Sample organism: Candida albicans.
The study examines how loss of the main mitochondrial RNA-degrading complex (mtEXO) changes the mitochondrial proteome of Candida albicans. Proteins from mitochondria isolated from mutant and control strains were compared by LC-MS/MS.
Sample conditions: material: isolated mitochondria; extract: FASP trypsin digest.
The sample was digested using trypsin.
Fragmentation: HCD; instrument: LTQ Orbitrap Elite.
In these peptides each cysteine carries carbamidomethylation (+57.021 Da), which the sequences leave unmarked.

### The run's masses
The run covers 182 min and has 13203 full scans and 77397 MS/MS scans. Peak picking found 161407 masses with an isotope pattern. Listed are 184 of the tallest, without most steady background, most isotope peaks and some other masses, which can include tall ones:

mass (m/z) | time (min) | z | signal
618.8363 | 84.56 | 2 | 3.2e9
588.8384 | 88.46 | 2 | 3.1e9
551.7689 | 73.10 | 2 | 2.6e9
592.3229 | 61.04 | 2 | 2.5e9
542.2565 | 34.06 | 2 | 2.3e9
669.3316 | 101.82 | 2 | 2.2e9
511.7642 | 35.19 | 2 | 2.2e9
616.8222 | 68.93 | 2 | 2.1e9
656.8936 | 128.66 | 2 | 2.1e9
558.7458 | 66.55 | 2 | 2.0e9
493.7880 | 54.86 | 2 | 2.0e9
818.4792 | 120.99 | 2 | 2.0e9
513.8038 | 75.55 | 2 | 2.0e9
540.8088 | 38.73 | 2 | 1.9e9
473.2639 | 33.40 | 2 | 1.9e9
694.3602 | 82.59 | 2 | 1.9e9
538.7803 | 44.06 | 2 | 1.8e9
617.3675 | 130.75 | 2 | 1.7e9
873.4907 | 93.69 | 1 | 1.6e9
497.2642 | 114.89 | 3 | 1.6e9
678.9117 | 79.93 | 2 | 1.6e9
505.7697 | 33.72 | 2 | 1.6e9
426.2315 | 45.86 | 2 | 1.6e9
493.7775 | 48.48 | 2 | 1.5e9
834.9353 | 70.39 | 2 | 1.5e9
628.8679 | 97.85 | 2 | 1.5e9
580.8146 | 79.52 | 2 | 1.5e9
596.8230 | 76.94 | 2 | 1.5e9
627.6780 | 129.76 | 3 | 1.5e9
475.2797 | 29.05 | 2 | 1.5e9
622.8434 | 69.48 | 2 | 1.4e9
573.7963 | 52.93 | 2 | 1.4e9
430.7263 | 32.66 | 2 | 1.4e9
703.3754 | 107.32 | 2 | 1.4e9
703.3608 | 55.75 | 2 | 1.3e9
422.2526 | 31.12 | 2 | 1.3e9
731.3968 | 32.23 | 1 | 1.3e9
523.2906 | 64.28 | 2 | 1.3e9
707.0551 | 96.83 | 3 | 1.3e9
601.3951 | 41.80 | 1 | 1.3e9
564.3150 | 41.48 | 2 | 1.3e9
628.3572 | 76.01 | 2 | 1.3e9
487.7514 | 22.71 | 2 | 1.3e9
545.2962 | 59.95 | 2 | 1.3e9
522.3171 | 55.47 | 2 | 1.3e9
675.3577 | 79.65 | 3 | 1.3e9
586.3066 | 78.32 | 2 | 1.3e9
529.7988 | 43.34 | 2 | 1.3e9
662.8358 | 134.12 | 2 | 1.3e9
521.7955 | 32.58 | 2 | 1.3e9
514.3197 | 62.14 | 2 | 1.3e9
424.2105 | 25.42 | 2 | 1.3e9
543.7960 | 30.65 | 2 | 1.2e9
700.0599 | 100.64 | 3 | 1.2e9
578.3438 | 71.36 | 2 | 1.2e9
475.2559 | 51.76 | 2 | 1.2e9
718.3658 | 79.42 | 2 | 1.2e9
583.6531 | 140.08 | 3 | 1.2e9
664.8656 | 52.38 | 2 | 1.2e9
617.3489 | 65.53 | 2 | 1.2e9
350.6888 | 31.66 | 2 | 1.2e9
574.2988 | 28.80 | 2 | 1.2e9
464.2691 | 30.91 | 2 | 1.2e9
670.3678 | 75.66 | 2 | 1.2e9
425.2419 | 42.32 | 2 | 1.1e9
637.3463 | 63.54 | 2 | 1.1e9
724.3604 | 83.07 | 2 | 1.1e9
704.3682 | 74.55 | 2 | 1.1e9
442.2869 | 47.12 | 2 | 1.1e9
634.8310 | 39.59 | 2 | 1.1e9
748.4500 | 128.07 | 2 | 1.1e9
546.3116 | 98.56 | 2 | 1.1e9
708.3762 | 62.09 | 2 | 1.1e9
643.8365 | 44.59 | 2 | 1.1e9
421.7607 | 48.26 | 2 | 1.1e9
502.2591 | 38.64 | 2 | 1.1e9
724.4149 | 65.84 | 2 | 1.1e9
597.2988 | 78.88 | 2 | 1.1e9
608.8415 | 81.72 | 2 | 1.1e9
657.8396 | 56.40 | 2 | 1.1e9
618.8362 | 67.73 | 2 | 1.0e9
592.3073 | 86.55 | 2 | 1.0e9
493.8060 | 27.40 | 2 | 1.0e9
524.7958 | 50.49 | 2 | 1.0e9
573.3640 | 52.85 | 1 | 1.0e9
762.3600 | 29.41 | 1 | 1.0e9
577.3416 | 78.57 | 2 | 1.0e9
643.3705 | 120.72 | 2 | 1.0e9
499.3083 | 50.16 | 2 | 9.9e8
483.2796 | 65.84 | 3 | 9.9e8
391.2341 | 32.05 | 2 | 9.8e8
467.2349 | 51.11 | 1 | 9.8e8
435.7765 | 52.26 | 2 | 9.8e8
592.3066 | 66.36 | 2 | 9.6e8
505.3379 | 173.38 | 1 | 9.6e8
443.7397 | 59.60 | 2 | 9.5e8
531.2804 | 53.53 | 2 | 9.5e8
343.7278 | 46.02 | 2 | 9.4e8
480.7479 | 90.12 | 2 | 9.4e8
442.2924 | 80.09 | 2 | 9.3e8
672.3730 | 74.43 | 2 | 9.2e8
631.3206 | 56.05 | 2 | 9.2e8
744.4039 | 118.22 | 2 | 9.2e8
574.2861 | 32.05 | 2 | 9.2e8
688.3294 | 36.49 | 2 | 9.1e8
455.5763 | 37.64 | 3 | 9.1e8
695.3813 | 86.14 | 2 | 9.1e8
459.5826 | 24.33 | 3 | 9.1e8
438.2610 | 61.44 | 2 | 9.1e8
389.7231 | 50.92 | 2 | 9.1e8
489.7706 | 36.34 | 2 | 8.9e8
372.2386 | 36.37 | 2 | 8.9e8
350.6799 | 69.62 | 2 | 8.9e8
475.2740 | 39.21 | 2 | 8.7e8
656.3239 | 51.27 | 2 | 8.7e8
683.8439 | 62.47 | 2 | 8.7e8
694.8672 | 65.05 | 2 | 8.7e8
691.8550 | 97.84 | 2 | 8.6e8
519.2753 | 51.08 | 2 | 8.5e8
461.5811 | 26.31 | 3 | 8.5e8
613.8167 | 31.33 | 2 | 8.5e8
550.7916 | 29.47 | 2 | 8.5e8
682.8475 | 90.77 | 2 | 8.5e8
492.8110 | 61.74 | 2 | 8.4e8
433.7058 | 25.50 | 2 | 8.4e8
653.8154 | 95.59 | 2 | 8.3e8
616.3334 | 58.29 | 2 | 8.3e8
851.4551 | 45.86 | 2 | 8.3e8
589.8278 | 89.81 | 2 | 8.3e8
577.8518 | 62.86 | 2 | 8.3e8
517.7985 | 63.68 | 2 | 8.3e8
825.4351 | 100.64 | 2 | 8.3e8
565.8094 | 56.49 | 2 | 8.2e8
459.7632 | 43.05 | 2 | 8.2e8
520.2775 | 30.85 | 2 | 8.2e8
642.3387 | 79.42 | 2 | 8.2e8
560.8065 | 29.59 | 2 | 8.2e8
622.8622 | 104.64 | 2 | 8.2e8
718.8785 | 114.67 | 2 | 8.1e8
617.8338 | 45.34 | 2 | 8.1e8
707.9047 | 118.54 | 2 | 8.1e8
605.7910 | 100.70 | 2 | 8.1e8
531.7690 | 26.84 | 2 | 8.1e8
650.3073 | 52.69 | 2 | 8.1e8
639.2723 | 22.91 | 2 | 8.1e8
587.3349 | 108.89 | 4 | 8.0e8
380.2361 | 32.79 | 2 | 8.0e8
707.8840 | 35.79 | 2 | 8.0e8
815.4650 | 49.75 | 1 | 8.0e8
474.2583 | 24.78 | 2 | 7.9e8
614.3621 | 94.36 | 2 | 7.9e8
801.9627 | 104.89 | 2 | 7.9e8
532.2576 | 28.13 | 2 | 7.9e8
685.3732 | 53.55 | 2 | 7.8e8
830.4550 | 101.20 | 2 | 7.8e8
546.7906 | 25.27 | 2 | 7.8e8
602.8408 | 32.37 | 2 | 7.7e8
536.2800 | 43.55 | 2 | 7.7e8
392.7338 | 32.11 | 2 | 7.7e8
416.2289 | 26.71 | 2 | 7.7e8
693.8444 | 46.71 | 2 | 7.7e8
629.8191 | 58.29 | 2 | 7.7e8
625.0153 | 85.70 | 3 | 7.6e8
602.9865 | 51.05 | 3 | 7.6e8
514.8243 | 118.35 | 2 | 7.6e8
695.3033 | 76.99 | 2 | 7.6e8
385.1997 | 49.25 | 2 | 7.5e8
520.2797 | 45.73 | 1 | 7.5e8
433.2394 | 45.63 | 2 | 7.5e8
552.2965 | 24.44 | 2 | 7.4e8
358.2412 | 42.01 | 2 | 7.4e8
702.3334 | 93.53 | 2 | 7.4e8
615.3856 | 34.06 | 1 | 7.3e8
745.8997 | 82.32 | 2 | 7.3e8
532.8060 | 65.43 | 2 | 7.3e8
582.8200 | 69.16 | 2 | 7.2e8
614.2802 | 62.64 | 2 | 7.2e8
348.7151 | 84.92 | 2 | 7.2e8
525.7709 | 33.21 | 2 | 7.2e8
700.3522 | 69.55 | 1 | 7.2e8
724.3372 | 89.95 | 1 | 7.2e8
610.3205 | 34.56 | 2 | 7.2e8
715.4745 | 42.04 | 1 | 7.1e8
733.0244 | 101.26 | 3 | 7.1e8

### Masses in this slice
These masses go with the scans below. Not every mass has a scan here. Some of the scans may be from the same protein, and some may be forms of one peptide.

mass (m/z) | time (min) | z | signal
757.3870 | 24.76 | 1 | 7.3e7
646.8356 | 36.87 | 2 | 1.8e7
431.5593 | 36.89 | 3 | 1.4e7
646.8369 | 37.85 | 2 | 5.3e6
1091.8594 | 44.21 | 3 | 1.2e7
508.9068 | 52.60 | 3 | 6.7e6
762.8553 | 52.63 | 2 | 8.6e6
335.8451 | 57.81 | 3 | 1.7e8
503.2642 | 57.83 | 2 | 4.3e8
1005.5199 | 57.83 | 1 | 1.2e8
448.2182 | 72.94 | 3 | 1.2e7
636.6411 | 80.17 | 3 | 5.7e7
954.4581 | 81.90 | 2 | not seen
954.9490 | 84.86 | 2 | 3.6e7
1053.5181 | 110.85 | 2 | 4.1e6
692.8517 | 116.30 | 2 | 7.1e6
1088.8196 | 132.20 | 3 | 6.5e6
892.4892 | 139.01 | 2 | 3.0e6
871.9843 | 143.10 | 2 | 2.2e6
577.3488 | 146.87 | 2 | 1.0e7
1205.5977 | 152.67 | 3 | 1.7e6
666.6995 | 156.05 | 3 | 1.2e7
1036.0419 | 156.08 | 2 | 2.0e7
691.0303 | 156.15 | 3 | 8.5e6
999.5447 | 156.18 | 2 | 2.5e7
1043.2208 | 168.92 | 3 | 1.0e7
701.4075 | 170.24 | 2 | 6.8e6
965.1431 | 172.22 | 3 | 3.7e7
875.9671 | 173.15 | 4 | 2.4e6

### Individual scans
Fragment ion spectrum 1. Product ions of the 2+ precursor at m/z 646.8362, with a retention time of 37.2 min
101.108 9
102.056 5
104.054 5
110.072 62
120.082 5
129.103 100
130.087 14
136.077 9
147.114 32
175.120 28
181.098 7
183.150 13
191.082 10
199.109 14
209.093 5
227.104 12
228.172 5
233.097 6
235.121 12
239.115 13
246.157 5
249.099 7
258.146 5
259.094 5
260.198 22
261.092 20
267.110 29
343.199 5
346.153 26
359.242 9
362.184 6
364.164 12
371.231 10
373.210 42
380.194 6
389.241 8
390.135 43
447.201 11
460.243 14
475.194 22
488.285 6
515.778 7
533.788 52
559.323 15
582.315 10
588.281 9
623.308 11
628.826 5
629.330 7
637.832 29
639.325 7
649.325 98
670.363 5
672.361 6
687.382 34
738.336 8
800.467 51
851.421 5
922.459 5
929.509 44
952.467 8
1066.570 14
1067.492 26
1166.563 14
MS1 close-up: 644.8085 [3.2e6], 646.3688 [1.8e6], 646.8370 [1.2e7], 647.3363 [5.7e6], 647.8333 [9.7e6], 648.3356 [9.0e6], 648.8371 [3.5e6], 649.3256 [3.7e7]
Proposed sequence: EPHEIQAEIAR (0.99)
Source protein: Pet100p (PET100, A0A1D8PES2)
Marked peaks: y1 +R = 175.12; y2 +A = 246.16; y3 +I = 359.24; y4 +E = 488.29; y5 +A = 559.32; y6 +Q = 687.38; y7 +I = 800.47; y8 +E = 929.51; y9 +H = 1066.57; y9^2 = 533.79; y10^2 +P = 582.32; b2 +EP = 227.10; b3 +H = 364.16; b2-H2O = 209.09; b3-H2O = 346.15; b4-H2O = 475.19; b5-H2O = 588.28; a1 = 102.06; a2 = 199.11; parent-H2O^2 = 637.83; int PH = 235.12; int HE-CO = 239.12; int HE-H2O = 249.10; int HE = 267.11; int HEI-H2O = 362.18; int HEI = 380.19; Imm-H = 110.07

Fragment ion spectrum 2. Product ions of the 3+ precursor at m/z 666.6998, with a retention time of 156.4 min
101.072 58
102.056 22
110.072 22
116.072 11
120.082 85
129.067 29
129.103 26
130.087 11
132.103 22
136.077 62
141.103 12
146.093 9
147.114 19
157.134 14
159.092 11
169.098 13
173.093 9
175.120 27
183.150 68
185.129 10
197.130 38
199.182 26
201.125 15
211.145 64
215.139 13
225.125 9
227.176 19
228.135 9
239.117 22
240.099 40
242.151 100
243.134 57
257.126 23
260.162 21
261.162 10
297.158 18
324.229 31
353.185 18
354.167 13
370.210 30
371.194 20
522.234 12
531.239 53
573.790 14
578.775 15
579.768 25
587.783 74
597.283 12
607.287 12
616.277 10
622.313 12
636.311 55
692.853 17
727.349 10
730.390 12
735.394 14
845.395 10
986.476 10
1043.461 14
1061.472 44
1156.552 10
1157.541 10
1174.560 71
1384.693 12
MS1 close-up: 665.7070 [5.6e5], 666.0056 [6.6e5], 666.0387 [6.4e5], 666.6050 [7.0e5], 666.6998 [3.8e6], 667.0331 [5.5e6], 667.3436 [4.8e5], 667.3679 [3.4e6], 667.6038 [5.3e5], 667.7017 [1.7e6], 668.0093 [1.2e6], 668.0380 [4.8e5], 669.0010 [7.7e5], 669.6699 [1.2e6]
Proposed sequence: PAQYHTFSELPILIQQI (0.99)
Source protein: Cytochrome c oxidase subunit 1 (COX1, P0C8K9)
Marked peaks: y1 +I = 132.10; y2 +Q = 260.16; b2 +PA = 169.10; b3 +Q = 297.16; b5 +YH = 597.28; b7 +TF = 845.40; b9 +SE = 1061.47; b9^2 = 531.24; b10 +L = 1174.56; b10^2 = 587.78; b11^2 +P = 636.31; b12 +I = 1384.69; b12^2 = 692.85; y2-H2O = 242.15; y2-NH3 = 243.13; y3-H2O = 370.21; y3-NH3 = 371.19; b9-H2O = 1043.46; b9-H2O^2 = 522.23; b10-H2O = 1156.55; b10-NH3 = 1157.54; b10-H2O^2 = 578.78; a2 = 141.10; int LP-CO = 183.15; int IL-CO = 199.18; int LP = 211.15; int IL = 227.18; int HT = 239.12; int QQ = 257.13; int LPI = 324.23; Imm-Q = 101.07; Imm-E = 102.06; Imm-H = 110.07; Imm-F = 120.08; Imm-Y = 136.08

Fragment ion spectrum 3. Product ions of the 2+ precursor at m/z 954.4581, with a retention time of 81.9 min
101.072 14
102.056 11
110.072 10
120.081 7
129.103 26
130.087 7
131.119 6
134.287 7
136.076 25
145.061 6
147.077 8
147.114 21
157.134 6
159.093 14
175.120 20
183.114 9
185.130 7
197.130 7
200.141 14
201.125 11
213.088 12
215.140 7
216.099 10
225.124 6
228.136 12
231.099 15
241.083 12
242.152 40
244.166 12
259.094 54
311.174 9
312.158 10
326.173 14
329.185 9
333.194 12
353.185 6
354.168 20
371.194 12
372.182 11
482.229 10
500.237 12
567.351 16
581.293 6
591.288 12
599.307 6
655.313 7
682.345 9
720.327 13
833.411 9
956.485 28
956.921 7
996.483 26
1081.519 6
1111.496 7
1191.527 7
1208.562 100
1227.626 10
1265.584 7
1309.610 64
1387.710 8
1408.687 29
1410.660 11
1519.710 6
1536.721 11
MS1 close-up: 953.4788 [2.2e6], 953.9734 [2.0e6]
Proposed sequence: EEIQVTPDYLESNNTR (0.99)
Source protein: Cytochrome c oxidase subunit 1 (COX1, P0C8K9)
Marked peaks: y1 +R = 175.12; y5 = 591.29; y6 +E = 720.33; y7 +L = 833.41; y8 +Y = 996.48; y9 +D = 1111.50; y10 +P = 1208.56; y11 +T = 1309.61; y11^2 = 655.31; y12 +V = 1408.69; y13 +Q = 1536.72; b2 +EE = 259.09; b3 +I = 372.18; b4 +Q = 500.24; b5 +V = 599.31; y10-NH3 = 1191.53; y13-NH3 = 1519.71; b2-H2O = 241.08; b3-H2O = 354.17; b4-H2O = 482.23; b5-H2O = 581.29; b6-H2O = 682.35; a1 = 102.06; a2 = 231.10; int VT-H2O = 183.11; int QV-CO = 200.14; int VT = 201.13; int PD = 213.09; int NT = 216.10; int QV = 228.14; int IQ = 242.15; int QVT-H2O = 311.17; int QVT = 329.19; int EIQ-H2O = 353.19; int EIQ = 371.19; Imm-Q = 101.07; Imm-Y = 136.08

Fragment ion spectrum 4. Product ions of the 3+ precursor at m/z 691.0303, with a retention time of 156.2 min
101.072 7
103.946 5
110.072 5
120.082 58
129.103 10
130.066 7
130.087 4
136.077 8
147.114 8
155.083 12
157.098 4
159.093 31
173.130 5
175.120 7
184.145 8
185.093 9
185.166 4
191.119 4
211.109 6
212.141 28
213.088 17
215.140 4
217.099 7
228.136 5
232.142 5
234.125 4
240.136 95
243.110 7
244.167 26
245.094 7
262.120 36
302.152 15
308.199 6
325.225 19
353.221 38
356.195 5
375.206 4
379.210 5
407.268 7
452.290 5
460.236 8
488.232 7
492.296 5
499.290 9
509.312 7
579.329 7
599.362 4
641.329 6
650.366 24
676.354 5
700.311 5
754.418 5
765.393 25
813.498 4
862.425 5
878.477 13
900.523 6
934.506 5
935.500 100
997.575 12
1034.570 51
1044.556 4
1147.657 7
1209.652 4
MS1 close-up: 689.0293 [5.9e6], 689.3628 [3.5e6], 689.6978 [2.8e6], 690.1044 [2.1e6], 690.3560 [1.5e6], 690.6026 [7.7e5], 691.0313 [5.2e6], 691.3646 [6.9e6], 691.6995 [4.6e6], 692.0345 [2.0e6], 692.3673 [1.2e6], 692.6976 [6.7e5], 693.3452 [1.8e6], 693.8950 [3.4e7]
Proposed sequence: FNLPGFWPDPSTLNQIPK (0.99)
Source protein: Pet100p (PET100, A0A1D8PES2)
Marked peaks: y1 +K = 147.11; y2 +P = 244.17; y5 +NQI = 599.36; y7 +TL = 813.50; y8 +S = 900.52; y9 +P = 997.58; y9^2 = 499.29; y11 +PD = 1209.65; b2 +FN = 262.12; b3 +L = 375.21; b6 +PGF = 676.35; b7 +W = 862.43; y1-H2O = 129.10; y1-NH3 = 130.09; b2-NH3 = 245.09; a2 = 234.13; int PGF = 302.15; int LNQ = 356.20; int PGFW = 488.23; int PSTLNQ = 641.33; int PGFWPD = 700.31; Imm-Q = 101.07; Imm-F = 120.08; Imm-W = 159.09

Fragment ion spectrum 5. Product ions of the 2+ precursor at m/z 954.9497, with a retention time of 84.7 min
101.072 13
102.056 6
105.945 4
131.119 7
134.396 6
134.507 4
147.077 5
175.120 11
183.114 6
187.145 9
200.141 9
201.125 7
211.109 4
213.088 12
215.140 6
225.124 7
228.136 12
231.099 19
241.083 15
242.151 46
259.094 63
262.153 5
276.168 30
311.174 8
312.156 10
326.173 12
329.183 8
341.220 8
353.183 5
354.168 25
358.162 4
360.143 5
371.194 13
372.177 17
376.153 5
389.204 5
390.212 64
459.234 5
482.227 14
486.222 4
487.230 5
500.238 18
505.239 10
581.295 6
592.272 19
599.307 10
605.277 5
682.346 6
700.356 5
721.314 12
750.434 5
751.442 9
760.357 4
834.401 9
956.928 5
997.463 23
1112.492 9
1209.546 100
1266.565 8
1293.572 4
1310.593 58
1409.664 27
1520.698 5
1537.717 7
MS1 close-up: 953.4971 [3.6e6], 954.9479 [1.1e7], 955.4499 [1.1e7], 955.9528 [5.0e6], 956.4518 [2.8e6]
Compared with scan 3, this peptide measures about 0.98 Da heavier. Recurring here: that scan's b2, b3, b4, b5 and y1. Shifted by that mass: scan 3's y5 to 592.27, y6 to 721.31, y7 to 834.40, y8 to 997.46, y9 to 1112.49.
Proposed sequence: EEIQVTPDYLESN[Deamidated]NTR (0.90); else EEIQVTPDYLESNN[Deamidated]TR (0.05)
The peaks do not settle the modification site.
Source protein: Cytochrome c oxidase subunit 1 (COX1, P0C8K9)
Marked peaks for the leading candidate: y1 +R = 175.12; y2 +T = 276.17; y3 +N = 390.21; y4 +N[Deamidated] = 505.24; y5 +S = 592.27; y6 +E = 721.31; y7 +L = 834.40; y8 +Y = 997.46; y9 +D = 1112.49; y10 +P = 1209.55; y10^2 = 605.28; y11 +T = 1310.59; y12 +V = 1409.66; y13 +Q = 1537.72; b2 +EE = 259.09; b3 +I = 372.18; b4 +Q = 500.24; b5 +V = 599.31; b6 +T = 700.36; y4-H2O = 487.23; y11-NH3 = 1293.57; y13-NH3 = 1520.70; y13-H2O^2 = 760.36; b2-H2O = 241.08; b3-H2O = 354.17; b4-H2O = 482.23; b5-H2O = 581.30; b6-H2O = 682.35; a1 = 102.06; a2 = 231.10; int VT-H2O = 183.11; int QV-CO = 200.14; int VT = 201.13; int PD = 213.09; int QV = 228.14; int IQ = 242.15; int QVT-H2O = 311.17; int QVT = 329.18; int IQV = 341.22; int EIQ-H2O = 353.18; int EIQ = 371.19; int PDY = 376.15; Imm-Q = 101.07

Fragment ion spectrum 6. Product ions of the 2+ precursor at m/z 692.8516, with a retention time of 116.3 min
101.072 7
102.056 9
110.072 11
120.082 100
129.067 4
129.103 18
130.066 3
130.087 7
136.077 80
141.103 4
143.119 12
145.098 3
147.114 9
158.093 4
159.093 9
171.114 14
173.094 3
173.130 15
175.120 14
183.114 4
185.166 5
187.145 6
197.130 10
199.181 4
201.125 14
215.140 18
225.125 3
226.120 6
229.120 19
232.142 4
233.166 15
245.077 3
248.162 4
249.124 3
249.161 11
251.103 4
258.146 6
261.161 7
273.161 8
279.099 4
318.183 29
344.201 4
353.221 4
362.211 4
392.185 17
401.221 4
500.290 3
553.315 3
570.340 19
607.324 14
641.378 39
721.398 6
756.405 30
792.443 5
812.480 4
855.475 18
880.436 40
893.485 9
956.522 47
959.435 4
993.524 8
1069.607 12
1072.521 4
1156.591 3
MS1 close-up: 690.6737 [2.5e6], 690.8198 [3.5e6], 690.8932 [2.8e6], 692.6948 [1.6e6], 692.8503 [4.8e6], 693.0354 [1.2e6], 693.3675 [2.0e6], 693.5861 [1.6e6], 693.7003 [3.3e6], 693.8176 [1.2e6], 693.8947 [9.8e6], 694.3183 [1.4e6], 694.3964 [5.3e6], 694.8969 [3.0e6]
Proposed sequence: IDYIWSPSFTR (0.99)
Source protein: Endonuclease/exonuclease/phosphatase domain-containing protein (CAALFM_C404140WA, A0A1D8PM02)
Marked peaks: y1 +R = 175.12; y5 = 607.32; y7 +WS = 880.44; y8 +I = 993.52; y9 +Y = 1156.59; b2 +ID = 229.12; b3 +Y = 392.19; y1-NH3 = 158.09; a2 = 201.13; Imm-F = 120.08; Imm-Y = 136.08; Imm-W = 159.09

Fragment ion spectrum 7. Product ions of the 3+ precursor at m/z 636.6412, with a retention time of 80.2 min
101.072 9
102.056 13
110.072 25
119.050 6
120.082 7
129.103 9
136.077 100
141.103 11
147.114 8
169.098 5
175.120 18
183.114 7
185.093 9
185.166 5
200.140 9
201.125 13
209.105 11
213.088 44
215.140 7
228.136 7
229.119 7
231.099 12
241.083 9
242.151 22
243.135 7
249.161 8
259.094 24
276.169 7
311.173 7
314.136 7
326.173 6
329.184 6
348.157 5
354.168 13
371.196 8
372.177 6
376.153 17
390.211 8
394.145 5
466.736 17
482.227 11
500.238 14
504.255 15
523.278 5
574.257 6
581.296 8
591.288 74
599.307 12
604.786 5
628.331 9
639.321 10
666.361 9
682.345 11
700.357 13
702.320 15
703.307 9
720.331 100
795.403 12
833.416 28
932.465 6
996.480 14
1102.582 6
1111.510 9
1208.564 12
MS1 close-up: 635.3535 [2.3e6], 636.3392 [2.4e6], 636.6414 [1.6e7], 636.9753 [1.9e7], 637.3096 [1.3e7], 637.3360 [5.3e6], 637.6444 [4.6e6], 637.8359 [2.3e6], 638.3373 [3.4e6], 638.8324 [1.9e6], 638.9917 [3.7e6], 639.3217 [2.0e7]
The same neutral mass as scan 3, in a different charge state, but 2 min earlier. Shared peaks include that scan's b5, y1, y5, y6, y7, y8, y9 and y10.
Proposed sequence: EEIQVTPDYLESNNTR (0.99)
Source protein: Cytochrome c oxidase subunit 1 (COX1, P0C8K9)
Marked peaks: y1 +R = 175.12; y2 +T = 276.17; y3 +N = 390.21; y4 +N = 504.26; y5 +S = 591.29; y6 +E = 720.33; y7 +L = 833.42; y8 +Y = 996.48; y9 +D = 1111.51; y10 +P = 1208.56; y10^2 = 604.79; b2 +EE = 259.09; b3 +I = 372.18; b4 +Q = 500.24; b5 +V = 599.31; b6 +T = 700.36; y5-NH3 = 574.26; y6-H2O = 702.32; y6-NH3 = 703.31; b2-H2O = 241.08; b3-H2O = 354.17; b4-H2O = 482.23; b5-H2O = 581.30; b6-H2O = 682.35; a1 = 102.06; a2 = 231.10; int VT-H2O = 183.11; int PD-CO = 185.09; int QV-CO = 200.14; int VT = 201.13; int PD = 213.09; int EI-CO = 215.14; int QV = 228.14; int IQ = 242.15; int EI = 243.14; int QVT-H2O = 311.17; int TPD = 314.14; int QVT = 329.18; int EIQ = 371.20; int PDY = 376.15; Imm-Q = 101.07; Imm-Y = 136.08

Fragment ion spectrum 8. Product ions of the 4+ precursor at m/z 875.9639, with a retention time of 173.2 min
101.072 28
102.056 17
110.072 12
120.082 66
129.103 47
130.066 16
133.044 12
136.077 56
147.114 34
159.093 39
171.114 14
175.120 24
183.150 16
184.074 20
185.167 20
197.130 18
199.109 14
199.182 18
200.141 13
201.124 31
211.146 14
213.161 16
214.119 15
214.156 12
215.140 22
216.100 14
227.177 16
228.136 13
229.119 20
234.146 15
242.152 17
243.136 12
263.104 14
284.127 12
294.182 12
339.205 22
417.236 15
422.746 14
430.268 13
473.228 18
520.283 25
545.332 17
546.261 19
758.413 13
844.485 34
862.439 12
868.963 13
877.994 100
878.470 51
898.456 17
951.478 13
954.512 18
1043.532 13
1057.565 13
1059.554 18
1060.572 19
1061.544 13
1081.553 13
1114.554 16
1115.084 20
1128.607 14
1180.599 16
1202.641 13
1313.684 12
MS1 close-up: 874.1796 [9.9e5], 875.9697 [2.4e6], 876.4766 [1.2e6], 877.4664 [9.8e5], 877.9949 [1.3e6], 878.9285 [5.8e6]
Proposed sequence: no reliable match

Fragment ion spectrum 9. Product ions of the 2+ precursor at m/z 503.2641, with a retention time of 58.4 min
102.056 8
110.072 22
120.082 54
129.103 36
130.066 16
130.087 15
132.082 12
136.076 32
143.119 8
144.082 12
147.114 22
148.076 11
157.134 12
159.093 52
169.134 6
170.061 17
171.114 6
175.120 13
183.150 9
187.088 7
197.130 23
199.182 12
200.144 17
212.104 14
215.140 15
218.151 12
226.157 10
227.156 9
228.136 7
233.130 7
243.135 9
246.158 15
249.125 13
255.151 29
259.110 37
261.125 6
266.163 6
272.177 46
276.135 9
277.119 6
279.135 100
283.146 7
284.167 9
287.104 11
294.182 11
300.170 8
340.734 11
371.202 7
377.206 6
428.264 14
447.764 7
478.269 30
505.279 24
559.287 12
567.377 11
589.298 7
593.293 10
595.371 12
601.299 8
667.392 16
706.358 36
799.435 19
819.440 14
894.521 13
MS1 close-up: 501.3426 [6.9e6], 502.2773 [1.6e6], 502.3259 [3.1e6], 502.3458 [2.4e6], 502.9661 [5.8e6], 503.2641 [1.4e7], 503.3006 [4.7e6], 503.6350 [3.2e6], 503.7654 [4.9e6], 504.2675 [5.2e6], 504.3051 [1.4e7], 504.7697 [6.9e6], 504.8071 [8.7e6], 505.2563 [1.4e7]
Proposed sequence: WLFSTSHK (0.99)
Source protein: Cytochrome c oxidase subunit 1 (COX1, P0C8K9)
Marked peaks: y1 +K = 147.11; y2 +H = 284.17; y3 +S = 371.20; y5 +ST = 559.29; y6 +F = 706.36; y7 +L = 819.44; b2 +WL = 300.17; y1-H2O = 129.10; y1-NH3 = 130.09; y2-H2O = 266.16; a2 = 272.18; Imm-H = 110.07; Imm-F = 120.08; Imm-W = 159.09

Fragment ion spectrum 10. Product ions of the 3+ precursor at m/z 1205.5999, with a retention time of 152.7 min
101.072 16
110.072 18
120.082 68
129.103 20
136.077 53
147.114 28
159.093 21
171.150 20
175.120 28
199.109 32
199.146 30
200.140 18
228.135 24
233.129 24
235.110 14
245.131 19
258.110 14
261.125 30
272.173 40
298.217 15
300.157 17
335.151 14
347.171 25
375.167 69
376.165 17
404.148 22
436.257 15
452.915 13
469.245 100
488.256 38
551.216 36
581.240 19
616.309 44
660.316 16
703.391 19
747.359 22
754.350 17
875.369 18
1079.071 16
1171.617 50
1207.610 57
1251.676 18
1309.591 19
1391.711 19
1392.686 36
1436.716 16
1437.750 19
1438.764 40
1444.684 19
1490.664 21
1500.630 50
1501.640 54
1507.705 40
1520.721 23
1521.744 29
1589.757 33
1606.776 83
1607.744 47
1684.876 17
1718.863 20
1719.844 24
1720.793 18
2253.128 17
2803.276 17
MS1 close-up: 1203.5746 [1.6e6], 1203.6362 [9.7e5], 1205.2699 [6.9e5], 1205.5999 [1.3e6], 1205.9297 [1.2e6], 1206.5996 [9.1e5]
Proposed sequence: no peptide assigned

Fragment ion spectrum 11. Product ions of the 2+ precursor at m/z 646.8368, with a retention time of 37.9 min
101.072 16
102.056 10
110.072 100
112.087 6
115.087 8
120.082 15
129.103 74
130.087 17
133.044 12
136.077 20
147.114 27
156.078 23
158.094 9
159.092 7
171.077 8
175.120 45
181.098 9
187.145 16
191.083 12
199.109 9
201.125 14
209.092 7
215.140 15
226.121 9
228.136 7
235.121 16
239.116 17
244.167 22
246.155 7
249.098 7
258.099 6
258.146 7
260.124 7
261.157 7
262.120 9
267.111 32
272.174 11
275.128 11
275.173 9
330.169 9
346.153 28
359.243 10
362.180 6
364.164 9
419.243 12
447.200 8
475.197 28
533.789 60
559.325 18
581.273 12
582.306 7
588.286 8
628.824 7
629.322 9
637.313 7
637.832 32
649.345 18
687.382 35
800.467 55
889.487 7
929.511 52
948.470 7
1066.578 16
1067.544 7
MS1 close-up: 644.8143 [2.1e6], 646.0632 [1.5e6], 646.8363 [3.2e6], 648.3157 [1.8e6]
Same precursor as scan 1. Recurring here: scan 1's y2, y3, y5, y6, y7, y8, y9 and y9^2.
Proposed sequence: EPHEIQAEIAR (0.99)
Source protein: Pet100p (PET100, A0A1D8PES2)
Marked peaks: y1 +R = 175.12; y2 +A = 246.16; y3 +I = 359.24; y5 +AE = 559.33; y6 +Q = 687.38; y7 +I = 800.47; y8 +E = 929.51; y9 +H = 1066.58; y9^2 = 533.79; b3 +EPH = 364.16; y1-NH3 = 158.09; b2-H2O = 209.09; b3-H2O = 346.15; b4-H2O = 475.20; b5-H2O = 588.29; a1 = 102.06; a2 = 199.11; parent-H2O^2 = 637.83; int PH = 235.12; int HE-CO = 239.12; int HE-H2O = 249.10; int HE = 267.11; Imm-Q = 101.07; Imm-H = 110.07; Imm-R-NH3 = 112.09

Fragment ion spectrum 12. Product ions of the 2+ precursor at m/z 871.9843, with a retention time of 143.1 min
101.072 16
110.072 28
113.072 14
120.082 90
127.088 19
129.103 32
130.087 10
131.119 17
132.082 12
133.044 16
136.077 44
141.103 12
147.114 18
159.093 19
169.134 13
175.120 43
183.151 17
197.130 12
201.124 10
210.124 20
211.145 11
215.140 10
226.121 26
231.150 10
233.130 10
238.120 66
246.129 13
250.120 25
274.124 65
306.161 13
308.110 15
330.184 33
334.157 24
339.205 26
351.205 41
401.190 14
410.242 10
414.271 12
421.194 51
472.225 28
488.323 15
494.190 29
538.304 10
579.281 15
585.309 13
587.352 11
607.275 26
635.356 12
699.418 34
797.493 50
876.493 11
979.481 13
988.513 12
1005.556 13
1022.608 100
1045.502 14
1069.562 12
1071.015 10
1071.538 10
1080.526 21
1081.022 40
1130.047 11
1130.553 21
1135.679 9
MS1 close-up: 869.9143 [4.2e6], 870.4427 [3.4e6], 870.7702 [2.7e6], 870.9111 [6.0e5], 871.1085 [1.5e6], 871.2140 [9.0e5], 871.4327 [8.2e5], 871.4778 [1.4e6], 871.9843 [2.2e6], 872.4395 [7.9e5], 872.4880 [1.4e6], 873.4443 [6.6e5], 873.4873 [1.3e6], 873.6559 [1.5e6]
Proposed sequence: ICFWIPQPIQAQLK as its M+1 isotope (0.99)
Source protein: Prokaryotic-type class I peptide chain release factors domain-containing protein (CAALFM_C105400CA, Q5A2B6)
Marked peaks: y1 +K = 147.11; y5 = 587.35; y7 +PI = 797.49; y9 +PQ = 1022.61; y10 +I = 1135.68; b2 +IC = 274.12; b3 +F = 421.19; b4 +W = 607.28; y1-H2O = 129.10; y1-NH3 = 130.09; a2 = 246.13; a4 = 579.28; int IPQ = 339.21; int PIQA = 410.24; int CFW = 494.19; int PIQAQ = 538.30; int PQPIQA = 635.36; Imm-Q = 101.07; Imm-F = 120.08; Imm-C(cam) = 133.04; Imm-W = 159.09

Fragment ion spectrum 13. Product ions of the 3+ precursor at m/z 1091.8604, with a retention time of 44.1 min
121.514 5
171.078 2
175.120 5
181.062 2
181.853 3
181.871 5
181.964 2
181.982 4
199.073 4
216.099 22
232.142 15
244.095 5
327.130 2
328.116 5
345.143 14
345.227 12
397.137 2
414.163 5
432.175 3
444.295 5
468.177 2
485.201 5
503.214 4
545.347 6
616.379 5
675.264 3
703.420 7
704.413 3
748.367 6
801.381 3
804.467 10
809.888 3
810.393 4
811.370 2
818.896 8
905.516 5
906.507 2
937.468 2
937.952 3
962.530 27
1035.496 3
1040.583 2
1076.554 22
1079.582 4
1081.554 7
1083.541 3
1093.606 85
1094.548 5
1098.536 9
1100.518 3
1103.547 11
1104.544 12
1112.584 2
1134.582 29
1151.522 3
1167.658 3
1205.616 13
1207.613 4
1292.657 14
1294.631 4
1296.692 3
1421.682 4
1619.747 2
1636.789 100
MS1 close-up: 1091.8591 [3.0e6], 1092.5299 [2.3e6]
Proposed sequence: unidentified

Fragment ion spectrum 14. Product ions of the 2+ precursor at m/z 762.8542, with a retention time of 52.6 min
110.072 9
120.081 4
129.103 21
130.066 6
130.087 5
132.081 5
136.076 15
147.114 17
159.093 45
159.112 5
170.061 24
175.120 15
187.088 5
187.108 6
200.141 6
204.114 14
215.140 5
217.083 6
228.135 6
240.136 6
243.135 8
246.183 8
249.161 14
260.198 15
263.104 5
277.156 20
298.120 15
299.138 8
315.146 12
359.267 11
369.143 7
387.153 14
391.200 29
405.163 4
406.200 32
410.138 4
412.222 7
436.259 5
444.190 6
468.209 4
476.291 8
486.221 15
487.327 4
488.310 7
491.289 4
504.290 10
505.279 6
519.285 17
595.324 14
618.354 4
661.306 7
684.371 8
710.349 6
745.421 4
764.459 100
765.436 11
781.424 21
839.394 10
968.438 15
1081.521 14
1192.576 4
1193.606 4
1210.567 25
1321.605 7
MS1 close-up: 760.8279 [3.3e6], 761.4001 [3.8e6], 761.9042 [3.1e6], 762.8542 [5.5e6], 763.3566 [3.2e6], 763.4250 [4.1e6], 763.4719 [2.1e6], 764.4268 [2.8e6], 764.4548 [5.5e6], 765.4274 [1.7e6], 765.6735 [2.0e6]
Proposed sequence: WQELEEDYKER (0.99)
Source protein: Prokaryotic-type class I peptide chain release factors domain-containing protein (CAALFM_C105400CA, Q5A2B6)
Marked peaks: y1 +R = 175.12; y4 +YKE = 595.32; y5 +D = 710.35; y6 +E = 839.39; y7 +E = 968.44; y8 +L = 1081.52; y9 +E = 1210.57; b2 +WQ = 315.15; b3 +E = 444.19; y10-NH3 = 1321.61; y10-NH3^2 = 661.31; b2-NH3 = 298.12; Imm-Y = 136.08; Imm-W = 159.09

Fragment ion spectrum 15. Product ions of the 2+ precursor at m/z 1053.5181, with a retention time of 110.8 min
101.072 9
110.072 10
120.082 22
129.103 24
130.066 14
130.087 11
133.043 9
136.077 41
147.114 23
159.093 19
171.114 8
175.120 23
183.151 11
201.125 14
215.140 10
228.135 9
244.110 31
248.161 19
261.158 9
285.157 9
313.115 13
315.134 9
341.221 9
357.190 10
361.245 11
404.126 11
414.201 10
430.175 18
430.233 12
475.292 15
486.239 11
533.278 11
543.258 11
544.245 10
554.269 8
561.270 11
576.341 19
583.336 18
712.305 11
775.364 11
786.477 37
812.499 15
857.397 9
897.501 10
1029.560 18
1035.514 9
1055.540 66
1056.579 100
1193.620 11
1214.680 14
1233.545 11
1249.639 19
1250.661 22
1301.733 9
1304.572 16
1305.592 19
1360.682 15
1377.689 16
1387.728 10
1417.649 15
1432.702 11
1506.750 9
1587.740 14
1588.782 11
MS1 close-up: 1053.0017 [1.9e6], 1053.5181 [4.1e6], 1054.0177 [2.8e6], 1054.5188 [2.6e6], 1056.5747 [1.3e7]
Proposed sequence: WGIENEQGYDQPLTNLTK (0.99)
Source protein: Tes15p (TES15, Q59MF3)
Marked peaks: y1 +K = 147.11; y2 +T = 248.16; y3 +L = 361.25; y4 +N = 475.29; y5 +T = 576.34; y7 +PL = 786.48; y9 +DQ = 1029.56; y11 +GY = 1249.64; y12 +Q = 1377.69; y13 +E = 1506.75; b2 +WG = 244.11; b3 +I = 357.19; b4 +E = 486.24; y1-H2O = 129.10; y1-NH3 = 130.09; y8-NH3 = 897.50; y12-NH3 = 1360.68; b6-NH3 = 712.31; int EQG = 315.13; int GIEN = 414.20; int TNLT = 430.23; Imm-Q = 101.07; Imm-Y = 136.08; Imm-W = 159.09

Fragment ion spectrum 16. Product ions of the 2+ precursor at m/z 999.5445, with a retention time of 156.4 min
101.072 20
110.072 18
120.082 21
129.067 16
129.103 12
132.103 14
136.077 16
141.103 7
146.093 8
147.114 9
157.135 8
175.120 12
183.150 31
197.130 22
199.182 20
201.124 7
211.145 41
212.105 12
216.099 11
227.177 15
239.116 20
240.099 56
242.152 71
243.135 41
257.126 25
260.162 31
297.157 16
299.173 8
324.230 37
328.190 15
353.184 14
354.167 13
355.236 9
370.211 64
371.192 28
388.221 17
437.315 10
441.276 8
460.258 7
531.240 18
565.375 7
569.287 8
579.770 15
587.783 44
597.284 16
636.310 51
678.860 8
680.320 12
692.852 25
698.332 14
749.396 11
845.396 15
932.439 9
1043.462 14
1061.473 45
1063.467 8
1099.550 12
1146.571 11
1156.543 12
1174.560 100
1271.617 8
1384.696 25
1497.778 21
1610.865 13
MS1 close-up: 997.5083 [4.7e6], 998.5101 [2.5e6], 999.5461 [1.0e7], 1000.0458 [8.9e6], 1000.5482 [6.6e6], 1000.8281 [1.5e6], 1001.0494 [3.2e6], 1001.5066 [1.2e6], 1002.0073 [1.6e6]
The same neutral mass as scan 2, in a different charge state and at about the same time. The peaks in common include scan 2's b9^2, b10, b10^2, b11^2, b12, b12^2, y1 and y2.
Proposed sequence: PAQYHTFSELPILIQQI (0.99)
Source protein: Cytochrome c oxidase subunit 1 (COX1, P0C8K9)
Marked peaks: y1 +I = 132.10; y2 +Q = 260.16; y3 +Q = 388.22; b3 +PAQ = 297.16; b5 +YH = 597.28; b6 +T = 698.33; b7 +F = 845.40; b8 +S = 932.44; b9 +E = 1061.47; b9^2 = 531.24; b10 +L = 1174.56; b10^2 = 587.78; b11 +P = 1271.62; b11^2 = 636.31; b12 +I = 1384.70; b12^2 = 692.85; b13 +L = 1497.78; b13^2 = 749.40; b14 +I = 1610.87; y2-H2O = 242.15; y2-NH3 = 243.14; y3-H2O = 370.21; y3-NH3 = 371.19; b6-H2O = 680.32; b9-H2O = 1043.46; b10-H2O = 1156.54; a2 = 141.10; a5 = 569.29; a10 = 1146.57; int LP-CO = 183.15; int IL-CO = 199.18; int LP = 211.15; int IL = 227.18; int HT = 239.12; int QQ = 257.13; int LPI = 324.23; int LIQ = 355.24; int LPIL = 437.32; int PILIQ = 565.38; Imm-Q = 101.07; Imm-H = 110.07; Imm-F = 120.08; Imm-Y = 136.08

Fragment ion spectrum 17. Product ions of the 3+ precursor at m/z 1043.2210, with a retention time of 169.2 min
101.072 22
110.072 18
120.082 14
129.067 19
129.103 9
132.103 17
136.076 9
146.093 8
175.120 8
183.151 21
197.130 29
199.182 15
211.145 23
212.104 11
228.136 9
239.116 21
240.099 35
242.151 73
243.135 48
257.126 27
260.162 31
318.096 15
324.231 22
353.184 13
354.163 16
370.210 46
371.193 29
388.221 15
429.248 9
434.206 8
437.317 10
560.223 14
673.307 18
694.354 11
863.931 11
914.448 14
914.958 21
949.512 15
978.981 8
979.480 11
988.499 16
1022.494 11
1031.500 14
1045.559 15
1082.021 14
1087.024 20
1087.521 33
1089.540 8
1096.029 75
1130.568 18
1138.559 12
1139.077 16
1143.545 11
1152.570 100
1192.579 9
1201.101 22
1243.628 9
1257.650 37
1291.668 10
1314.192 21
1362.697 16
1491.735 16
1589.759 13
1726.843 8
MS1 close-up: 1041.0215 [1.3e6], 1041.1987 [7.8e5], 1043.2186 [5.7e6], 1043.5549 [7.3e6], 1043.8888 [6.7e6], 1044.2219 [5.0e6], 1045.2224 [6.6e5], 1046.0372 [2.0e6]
Compared with scan 2, this peptide measures about 1129.56 Da heavier. The peaks in common include scan 2's y1 and y2. Moved by the same mass, divided by the ion's charge: scan 2's b5 to 1726.84 (b15 here), b9^2 to 1096.03 (b19^2 here), b10^2 to 1152.57 (b20^2 here), b11^2 to 1201.10 (b21^2 here), b12^2 to 1257.65 (b22^2 here).
Proposed sequence: DSDLELITSRPAQYHTFSELPILIQQI (0.99)
Source protein: Cytochrome c oxidase subunit 1 (COX1, P0C8K9)
Marked peaks: y1 +I = 132.10; y2 +Q = 260.16; y3 +Q = 388.22; b3 +DSD = 318.10; b5 +LE = 560.22; b6 +L = 673.31; b10 = 1130.57; b15 = 1726.84; b15^2 = 863.93; b16^2 +T = 914.45; b18^2 +FS = 1031.50; b19^2 +E = 1096.03; b20^2 +L = 1152.57; b21^2 +P = 1201.10; b22^2 +I = 1257.65; b23^2 +L = 1314.19; y2-H2O = 242.15; y2-NH3 = 243.14; y3-H2O = 370.21; y3-NH3 = 371.19; b17-H2O^2 = 978.98; b17-NH3^2 = 979.48; b18-H2O^2 = 1022.49; b19-H2O^2 = 1087.02; b19-NH3^2 = 1087.52; b20-H2O^2 = 1143.55; b21-NH3^2 = 1192.58; int LP-CO = 183.15; int LP = 211.15; int HT = 239.12; int QQ = 257.13; int LPI = 324.23; int LPIL = 437.32; Imm-Q = 101.07; Imm-H = 110.07; Imm-F = 120.08; Imm-Y = 136.08

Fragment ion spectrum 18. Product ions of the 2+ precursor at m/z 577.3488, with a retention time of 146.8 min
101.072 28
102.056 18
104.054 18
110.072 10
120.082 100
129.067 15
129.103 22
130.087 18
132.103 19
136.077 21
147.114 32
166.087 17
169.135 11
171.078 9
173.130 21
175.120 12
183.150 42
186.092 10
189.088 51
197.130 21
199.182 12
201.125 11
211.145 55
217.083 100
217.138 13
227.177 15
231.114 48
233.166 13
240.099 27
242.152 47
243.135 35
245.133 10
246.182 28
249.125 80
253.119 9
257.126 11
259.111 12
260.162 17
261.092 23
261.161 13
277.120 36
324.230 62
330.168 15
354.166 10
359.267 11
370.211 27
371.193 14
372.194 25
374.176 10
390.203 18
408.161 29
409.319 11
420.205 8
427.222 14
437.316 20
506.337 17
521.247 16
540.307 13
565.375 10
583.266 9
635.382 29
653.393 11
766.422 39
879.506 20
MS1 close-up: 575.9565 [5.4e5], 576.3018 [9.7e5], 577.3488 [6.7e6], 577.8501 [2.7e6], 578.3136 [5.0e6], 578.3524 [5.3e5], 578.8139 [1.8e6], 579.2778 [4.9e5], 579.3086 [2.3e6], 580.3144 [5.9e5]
Relative to scan 16, this peptide measures about 844.39 Da lighter. Shared peaks include scan 16's y1 and y2. Shifted by that mass: that scan's b9 to 217.08 (b2 here), b10 to 330.17 (b3 here), b11 to 427.22 (b4 here), b12 to 540.31 (b5 here), b13 to 653.39 (b6 here).
Proposed sequence: SELPILIQQI (0.99)
Source protein: Cytochrome c oxidase subunit 1 (COX1, P0C8K9)
Marked peaks: y1 +I = 132.10; y2 +Q = 260.16; b2 +SE = 217.08; b3 +L = 330.17; b4 +P = 427.22; b5 +I = 540.31; b6 +L = 653.39; y2-H2O = 242.15; y2-NH3 = 243.14; y3-H2O = 370.21; y3-NH3 = 371.19; b6-H2O = 635.38; a2 = 189.09; int LPI = 324.23; int LPIL = 437.32; int PILIQ = 565.38; Imm-Q = 101.07; Imm-E = 102.06

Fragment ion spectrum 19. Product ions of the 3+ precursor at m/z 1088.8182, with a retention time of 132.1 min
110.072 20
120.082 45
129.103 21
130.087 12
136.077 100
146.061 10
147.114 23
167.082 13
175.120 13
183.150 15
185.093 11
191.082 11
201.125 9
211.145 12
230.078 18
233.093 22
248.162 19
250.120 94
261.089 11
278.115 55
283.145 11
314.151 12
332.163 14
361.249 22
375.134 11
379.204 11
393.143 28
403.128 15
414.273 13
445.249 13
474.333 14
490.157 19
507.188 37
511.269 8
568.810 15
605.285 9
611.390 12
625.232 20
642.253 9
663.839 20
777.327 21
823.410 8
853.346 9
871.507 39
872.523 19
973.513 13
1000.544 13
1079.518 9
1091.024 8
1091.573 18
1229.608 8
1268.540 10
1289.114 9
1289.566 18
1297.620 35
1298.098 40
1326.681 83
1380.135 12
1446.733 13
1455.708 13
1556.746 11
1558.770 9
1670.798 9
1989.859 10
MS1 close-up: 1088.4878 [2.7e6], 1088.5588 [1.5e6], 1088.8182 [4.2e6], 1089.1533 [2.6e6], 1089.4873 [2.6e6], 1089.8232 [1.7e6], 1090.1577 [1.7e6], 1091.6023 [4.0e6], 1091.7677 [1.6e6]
Proposed sequence: NYNDYPSFLCGDFNTEPNDEPYHILTK as its M+1 isotope (0.80); else NYNDYPSFLCGDFN[Deamidated]TEPNDEPYHILTK (0.20)
A deamidated peptide is hard to tell from a heavier isotope of the unmodified one.
Source protein: Endonuclease/exonuclease/phosphatase domain-containing protein (CAALFM_C404140WA, A0A1D8PM02)
Marked peaks for the leading candidate: y1 +K = 147.11; y2 +T = 248.16; y3 +L = 361.25; y4 +I = 474.33; y5 +H = 611.39; y7 +PY = 871.51; y8 +E = 1000.54; y10 +ND = 1229.61; y11 +P = 1326.68; y11^2 = 663.84; y12 +E = 1455.71; y13 +T = 1556.75; y14 +N = 1670.80; y22^2 = 1297.62; b2 +NY = 278.12; b4 +ND = 507.19; y1-H2O = 129.10; y1-NH3 = 130.09; y22-NH3^2 = 1289.11; b2-NH3 = 261.09; b3-NH3 = 375.13; b4-NH3 = 490.16; a2 = 250.12; int PS-H2O = 167.08; int PS = 185.09; int ND = 230.08; int PSF-H2O = 314.15; int PSF = 332.16; int YND = 393.14; int PSFL = 445.25; int PYHI = 511.27; Imm-H = 110.07; Imm-F = 120.08; Imm-Y = 136.08

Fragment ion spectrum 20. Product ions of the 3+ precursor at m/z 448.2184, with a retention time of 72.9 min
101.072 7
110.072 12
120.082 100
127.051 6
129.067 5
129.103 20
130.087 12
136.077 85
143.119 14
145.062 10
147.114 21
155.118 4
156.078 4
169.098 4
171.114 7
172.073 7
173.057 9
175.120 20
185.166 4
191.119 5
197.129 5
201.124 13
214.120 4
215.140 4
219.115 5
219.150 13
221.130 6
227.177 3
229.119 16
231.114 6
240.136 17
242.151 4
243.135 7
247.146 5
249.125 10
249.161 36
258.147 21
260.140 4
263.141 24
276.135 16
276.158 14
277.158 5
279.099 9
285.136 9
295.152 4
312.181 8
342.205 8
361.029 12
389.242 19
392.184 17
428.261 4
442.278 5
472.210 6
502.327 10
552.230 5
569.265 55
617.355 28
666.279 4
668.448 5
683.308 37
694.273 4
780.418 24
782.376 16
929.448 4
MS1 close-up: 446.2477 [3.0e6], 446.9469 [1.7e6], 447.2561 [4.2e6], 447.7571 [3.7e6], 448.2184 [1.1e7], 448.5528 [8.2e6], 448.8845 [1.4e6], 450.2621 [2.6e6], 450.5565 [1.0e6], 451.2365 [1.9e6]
Proposed sequence: no confident match
Some peaks fit a peptide that may have been co-isolated: LYDILEK, charge 2, m/z 447.25; its peaks: y1 = 147.11; y3 = 389.24; b3 = 392.18; y4 = 502.33; y5 = 617.36; y6 = 780.42

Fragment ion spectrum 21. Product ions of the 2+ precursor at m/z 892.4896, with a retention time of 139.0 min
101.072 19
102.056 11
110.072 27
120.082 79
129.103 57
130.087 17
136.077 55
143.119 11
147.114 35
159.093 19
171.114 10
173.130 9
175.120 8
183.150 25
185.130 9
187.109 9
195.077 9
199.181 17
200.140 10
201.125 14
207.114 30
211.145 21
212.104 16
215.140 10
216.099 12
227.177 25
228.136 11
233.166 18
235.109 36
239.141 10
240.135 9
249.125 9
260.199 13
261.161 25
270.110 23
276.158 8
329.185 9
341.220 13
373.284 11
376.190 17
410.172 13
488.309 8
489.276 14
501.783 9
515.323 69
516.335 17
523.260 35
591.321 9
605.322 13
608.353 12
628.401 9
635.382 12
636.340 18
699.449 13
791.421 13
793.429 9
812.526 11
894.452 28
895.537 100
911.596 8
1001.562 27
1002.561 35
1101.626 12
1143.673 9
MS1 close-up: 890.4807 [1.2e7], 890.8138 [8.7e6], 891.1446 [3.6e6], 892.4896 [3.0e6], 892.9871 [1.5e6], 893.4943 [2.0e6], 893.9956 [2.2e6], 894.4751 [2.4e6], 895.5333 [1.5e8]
Proposed sequence: AYFTSATMVIAIPTGIK (0.99)
Source protein: Cytochrome c oxidase subunit 1 (COX1, P0C8K9)
Marked peaks: y1 +K = 147.11; y2 +I = 260.20; y5 +PTG = 515.32; y6 +I = 628.40; y7 +A = 699.45; y8 +I = 812.53; y9 +V = 911.60; y11 +TM = 1143.67; b2 +AY = 235.11; y1-H2O = 129.10; y1-NH3 = 130.09; a2 = 207.11; Imm-F = 120.08; Imm-Y = 136.08

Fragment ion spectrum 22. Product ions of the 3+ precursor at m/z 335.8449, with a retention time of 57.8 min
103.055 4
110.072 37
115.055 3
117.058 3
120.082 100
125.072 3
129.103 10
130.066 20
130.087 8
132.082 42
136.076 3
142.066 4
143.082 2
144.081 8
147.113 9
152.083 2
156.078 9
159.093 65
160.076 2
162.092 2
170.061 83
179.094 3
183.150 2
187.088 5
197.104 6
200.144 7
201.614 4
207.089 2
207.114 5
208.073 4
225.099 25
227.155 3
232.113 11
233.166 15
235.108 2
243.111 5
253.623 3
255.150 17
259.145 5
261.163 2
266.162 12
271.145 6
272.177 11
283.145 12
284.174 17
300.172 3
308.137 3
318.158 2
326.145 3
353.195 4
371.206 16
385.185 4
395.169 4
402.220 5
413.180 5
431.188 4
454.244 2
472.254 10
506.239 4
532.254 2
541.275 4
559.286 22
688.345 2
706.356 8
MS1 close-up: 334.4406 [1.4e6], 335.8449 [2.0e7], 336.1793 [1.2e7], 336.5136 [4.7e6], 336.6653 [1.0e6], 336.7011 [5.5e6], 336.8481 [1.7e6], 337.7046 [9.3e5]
The same neutral mass as scan 9, at another charge. The peaks in common include that scan's b2, y1, y2, y3, y5 and y6.
Proposed sequence: WLFSTSHK (0.99)
Source protein: Cytochrome c oxidase subunit 1 (COX1, P0C8K9)
Marked peaks: y1 +K = 147.11; y2 +H = 284.17; y3 +S = 371.21; y4 +T = 472.25; y5 +S = 559.29; y6 +F = 706.36; b2 +WL = 300.17; y1-H2O = 129.10; y1-NH3 = 130.09; y2-H2O = 266.16; y3-H2O = 353.20; y4-H2O = 454.24; y5-H2O = 541.28; y5-H2O^2 = 271.15; y6-H2O = 688.35; a2 = 272.18; int SH-CO = 197.10; int SH-H2O = 207.09; int FS-CO = 207.11; int SH = 225.10; int LF-CO = 233.17; int FS = 235.11; int LF = 261.16; int TSH-H2O = 308.14; int TSH = 326.15; int STSH = 413.18; Imm-H = 110.07; Imm-F = 120.08; Imm-W = 159.09

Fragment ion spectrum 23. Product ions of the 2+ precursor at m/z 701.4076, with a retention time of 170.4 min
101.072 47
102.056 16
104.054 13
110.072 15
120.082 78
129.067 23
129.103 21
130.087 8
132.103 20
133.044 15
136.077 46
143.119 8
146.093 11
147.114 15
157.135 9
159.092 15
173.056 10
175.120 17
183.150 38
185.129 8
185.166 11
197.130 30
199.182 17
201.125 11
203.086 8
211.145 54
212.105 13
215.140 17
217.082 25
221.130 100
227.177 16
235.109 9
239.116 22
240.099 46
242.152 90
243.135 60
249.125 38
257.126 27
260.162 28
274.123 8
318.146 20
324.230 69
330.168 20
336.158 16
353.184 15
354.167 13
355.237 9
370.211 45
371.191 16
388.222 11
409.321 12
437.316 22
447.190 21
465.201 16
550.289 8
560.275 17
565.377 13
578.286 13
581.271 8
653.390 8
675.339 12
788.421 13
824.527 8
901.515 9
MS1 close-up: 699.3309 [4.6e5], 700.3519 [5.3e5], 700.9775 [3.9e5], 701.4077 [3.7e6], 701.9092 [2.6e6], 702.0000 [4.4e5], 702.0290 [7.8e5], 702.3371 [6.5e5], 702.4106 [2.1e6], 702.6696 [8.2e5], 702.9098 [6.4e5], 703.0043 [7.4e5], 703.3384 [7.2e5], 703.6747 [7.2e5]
Relative to scan 18, the neutral mass is about 248.12 Da heavier. Recurring here: scan 18's y1 and y2. Moved by the same mass: scan 18's b2 to 465.20 (b4 here), b3 to 578.29 (b5 here), b4 to 675.34 (b6 here), b5 to 788.42 (b7 here), b6 to 901.52 (b8 here).
Proposed sequence: TFSELPILIQQI (0.99)
Source protein: Cytochrome c oxidase subunit 1 (COX1, P0C8K9)
Marked peaks: y1 +I = 132.10; y2 +Q = 260.16; y3 +Q = 388.22; y7 = 824.53; b2 +TF = 249.13; b3 +S = 336.16; b4 +E = 465.20; b5 +L = 578.29; b6 +P = 675.34; b7 +I = 788.42; b8 +L = 901.52; y2-H2O = 242.15; y2-NH3 = 243.14; y3-H2O = 370.21; y3-NH3 = 371.19; b3-H2O = 318.15; b4-H2O = 447.19; b5-H2O = 560.28; a2 = 221.13; a5 = 550.29; int LPI = 324.23; int SEL = 330.17; int LIQ = 355.24; int LPIL = 437.32; int PILIQ = 565.38; Imm-Q = 101.07; Imm-E = 102.06; Imm-F = 120.08

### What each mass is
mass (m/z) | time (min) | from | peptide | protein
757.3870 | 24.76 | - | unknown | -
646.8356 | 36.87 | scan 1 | EPHEIQAEIAR | PET100
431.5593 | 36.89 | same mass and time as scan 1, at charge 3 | EPHEIQAEIAR | PET100
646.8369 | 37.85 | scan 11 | EPHEIQAEIAR | PET100
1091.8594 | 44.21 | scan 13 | unknown | -
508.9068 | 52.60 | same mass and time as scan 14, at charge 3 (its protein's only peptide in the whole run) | WQELEEDYKER | Prokaryotic-type class I peptide chain release factors domain-containing protein (Q5A2B6) (rests on one peptide)
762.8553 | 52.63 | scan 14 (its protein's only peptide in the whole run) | WQELEEDYKER | Prokaryotic-type class I peptide chain release factors domain-containing protein (Q5A2B6) (rests on one peptide)
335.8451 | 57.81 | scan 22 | WLFSTSHK | COX1
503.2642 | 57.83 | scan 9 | WLFSTSHK | COX1
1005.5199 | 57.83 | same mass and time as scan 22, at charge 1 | WLFSTSHK | COX1
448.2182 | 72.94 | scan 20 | unknown | -
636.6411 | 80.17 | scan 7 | EEIQVTPDYLESNNTR | COX1
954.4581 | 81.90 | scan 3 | EEIQVTPDYLESNNTR | COX1
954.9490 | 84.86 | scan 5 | EEIQVTPDYLESN[Deamidated]NTR (site uncertain) | COX1
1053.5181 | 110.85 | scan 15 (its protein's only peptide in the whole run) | WGIENEQGYDQPLTNLTK | TES15 (rests on one peptide)
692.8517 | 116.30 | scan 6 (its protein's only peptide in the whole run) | IDYIWSPSFTR | Endonuclease/exonuclease/phosphatase domain-containing protein (A0A1D8PM02) (rests on one peptide)
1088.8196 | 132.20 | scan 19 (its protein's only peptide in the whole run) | NYNDYPSFLCGDFNTEPNDEPYHILTK as its M+1 isotope (uncertain) | Endonuclease/exonuclease/phosphatase domain-containing protein (A0A1D8PM02) (rests on one peptide)
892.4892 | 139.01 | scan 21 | AYFTSATMVIAIPTGIK | COX1
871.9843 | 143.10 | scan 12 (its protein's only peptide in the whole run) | ICFWIPQPIQAQLK as its M+1 isotope | Prokaryotic-type class I peptide chain release factors domain-containing protein (Q5A2B6) (rests on one peptide)
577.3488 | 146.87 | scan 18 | SELPILIQQI | COX1
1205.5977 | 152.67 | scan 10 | unknown | -
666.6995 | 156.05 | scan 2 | PAQYHTFSELPILIQQI | COX1
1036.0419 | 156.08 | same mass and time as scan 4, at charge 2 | FNLPGFWPDPSTLNQIPK | PET100
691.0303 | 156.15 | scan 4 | FNLPGFWPDPSTLNQIPK | PET100
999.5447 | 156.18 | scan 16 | PAQYHTFSELPILIQQI | COX1
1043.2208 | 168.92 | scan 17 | DSDLELITSRPAQYHTFSELPILIQQI | COX1
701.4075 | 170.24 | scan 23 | TFSELPILIQQI | COX1
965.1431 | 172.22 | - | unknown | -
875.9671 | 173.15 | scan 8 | unknown | -

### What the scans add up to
- Scans 1, 4 and 11: 2 peptides of Pet100p (PET100, A0A1D8PES2). These scans cover residues 43-71 of its 107 residues.
- Scans 2, 3, 5, 7, 9, 16, 17, 18, 21, 22 and 23: 7 peptides of Cytochrome c oxidase subunit 1 (COX1, P0C8K9). These scans cover residues 7-14, 305-321, 486-501 and 505-531 of its 531 residues.
- Scans 6 and 19: 2 peptides of Endonuclease/exonuclease/phosphatase domain-containing protein (CAALFM_C404140WA, A0A1D8PM02). These scans cover residues 234-260 and 295-305 of its 363 residues.
- Scans 12 and 14: 2 peptides of Prokaryotic-type class I peptide chain release factors domain-containing protein (CAALFM_C105400CA, Q5A2B6). These scans cover residues 97-110 and 166-176 of its 197 residues.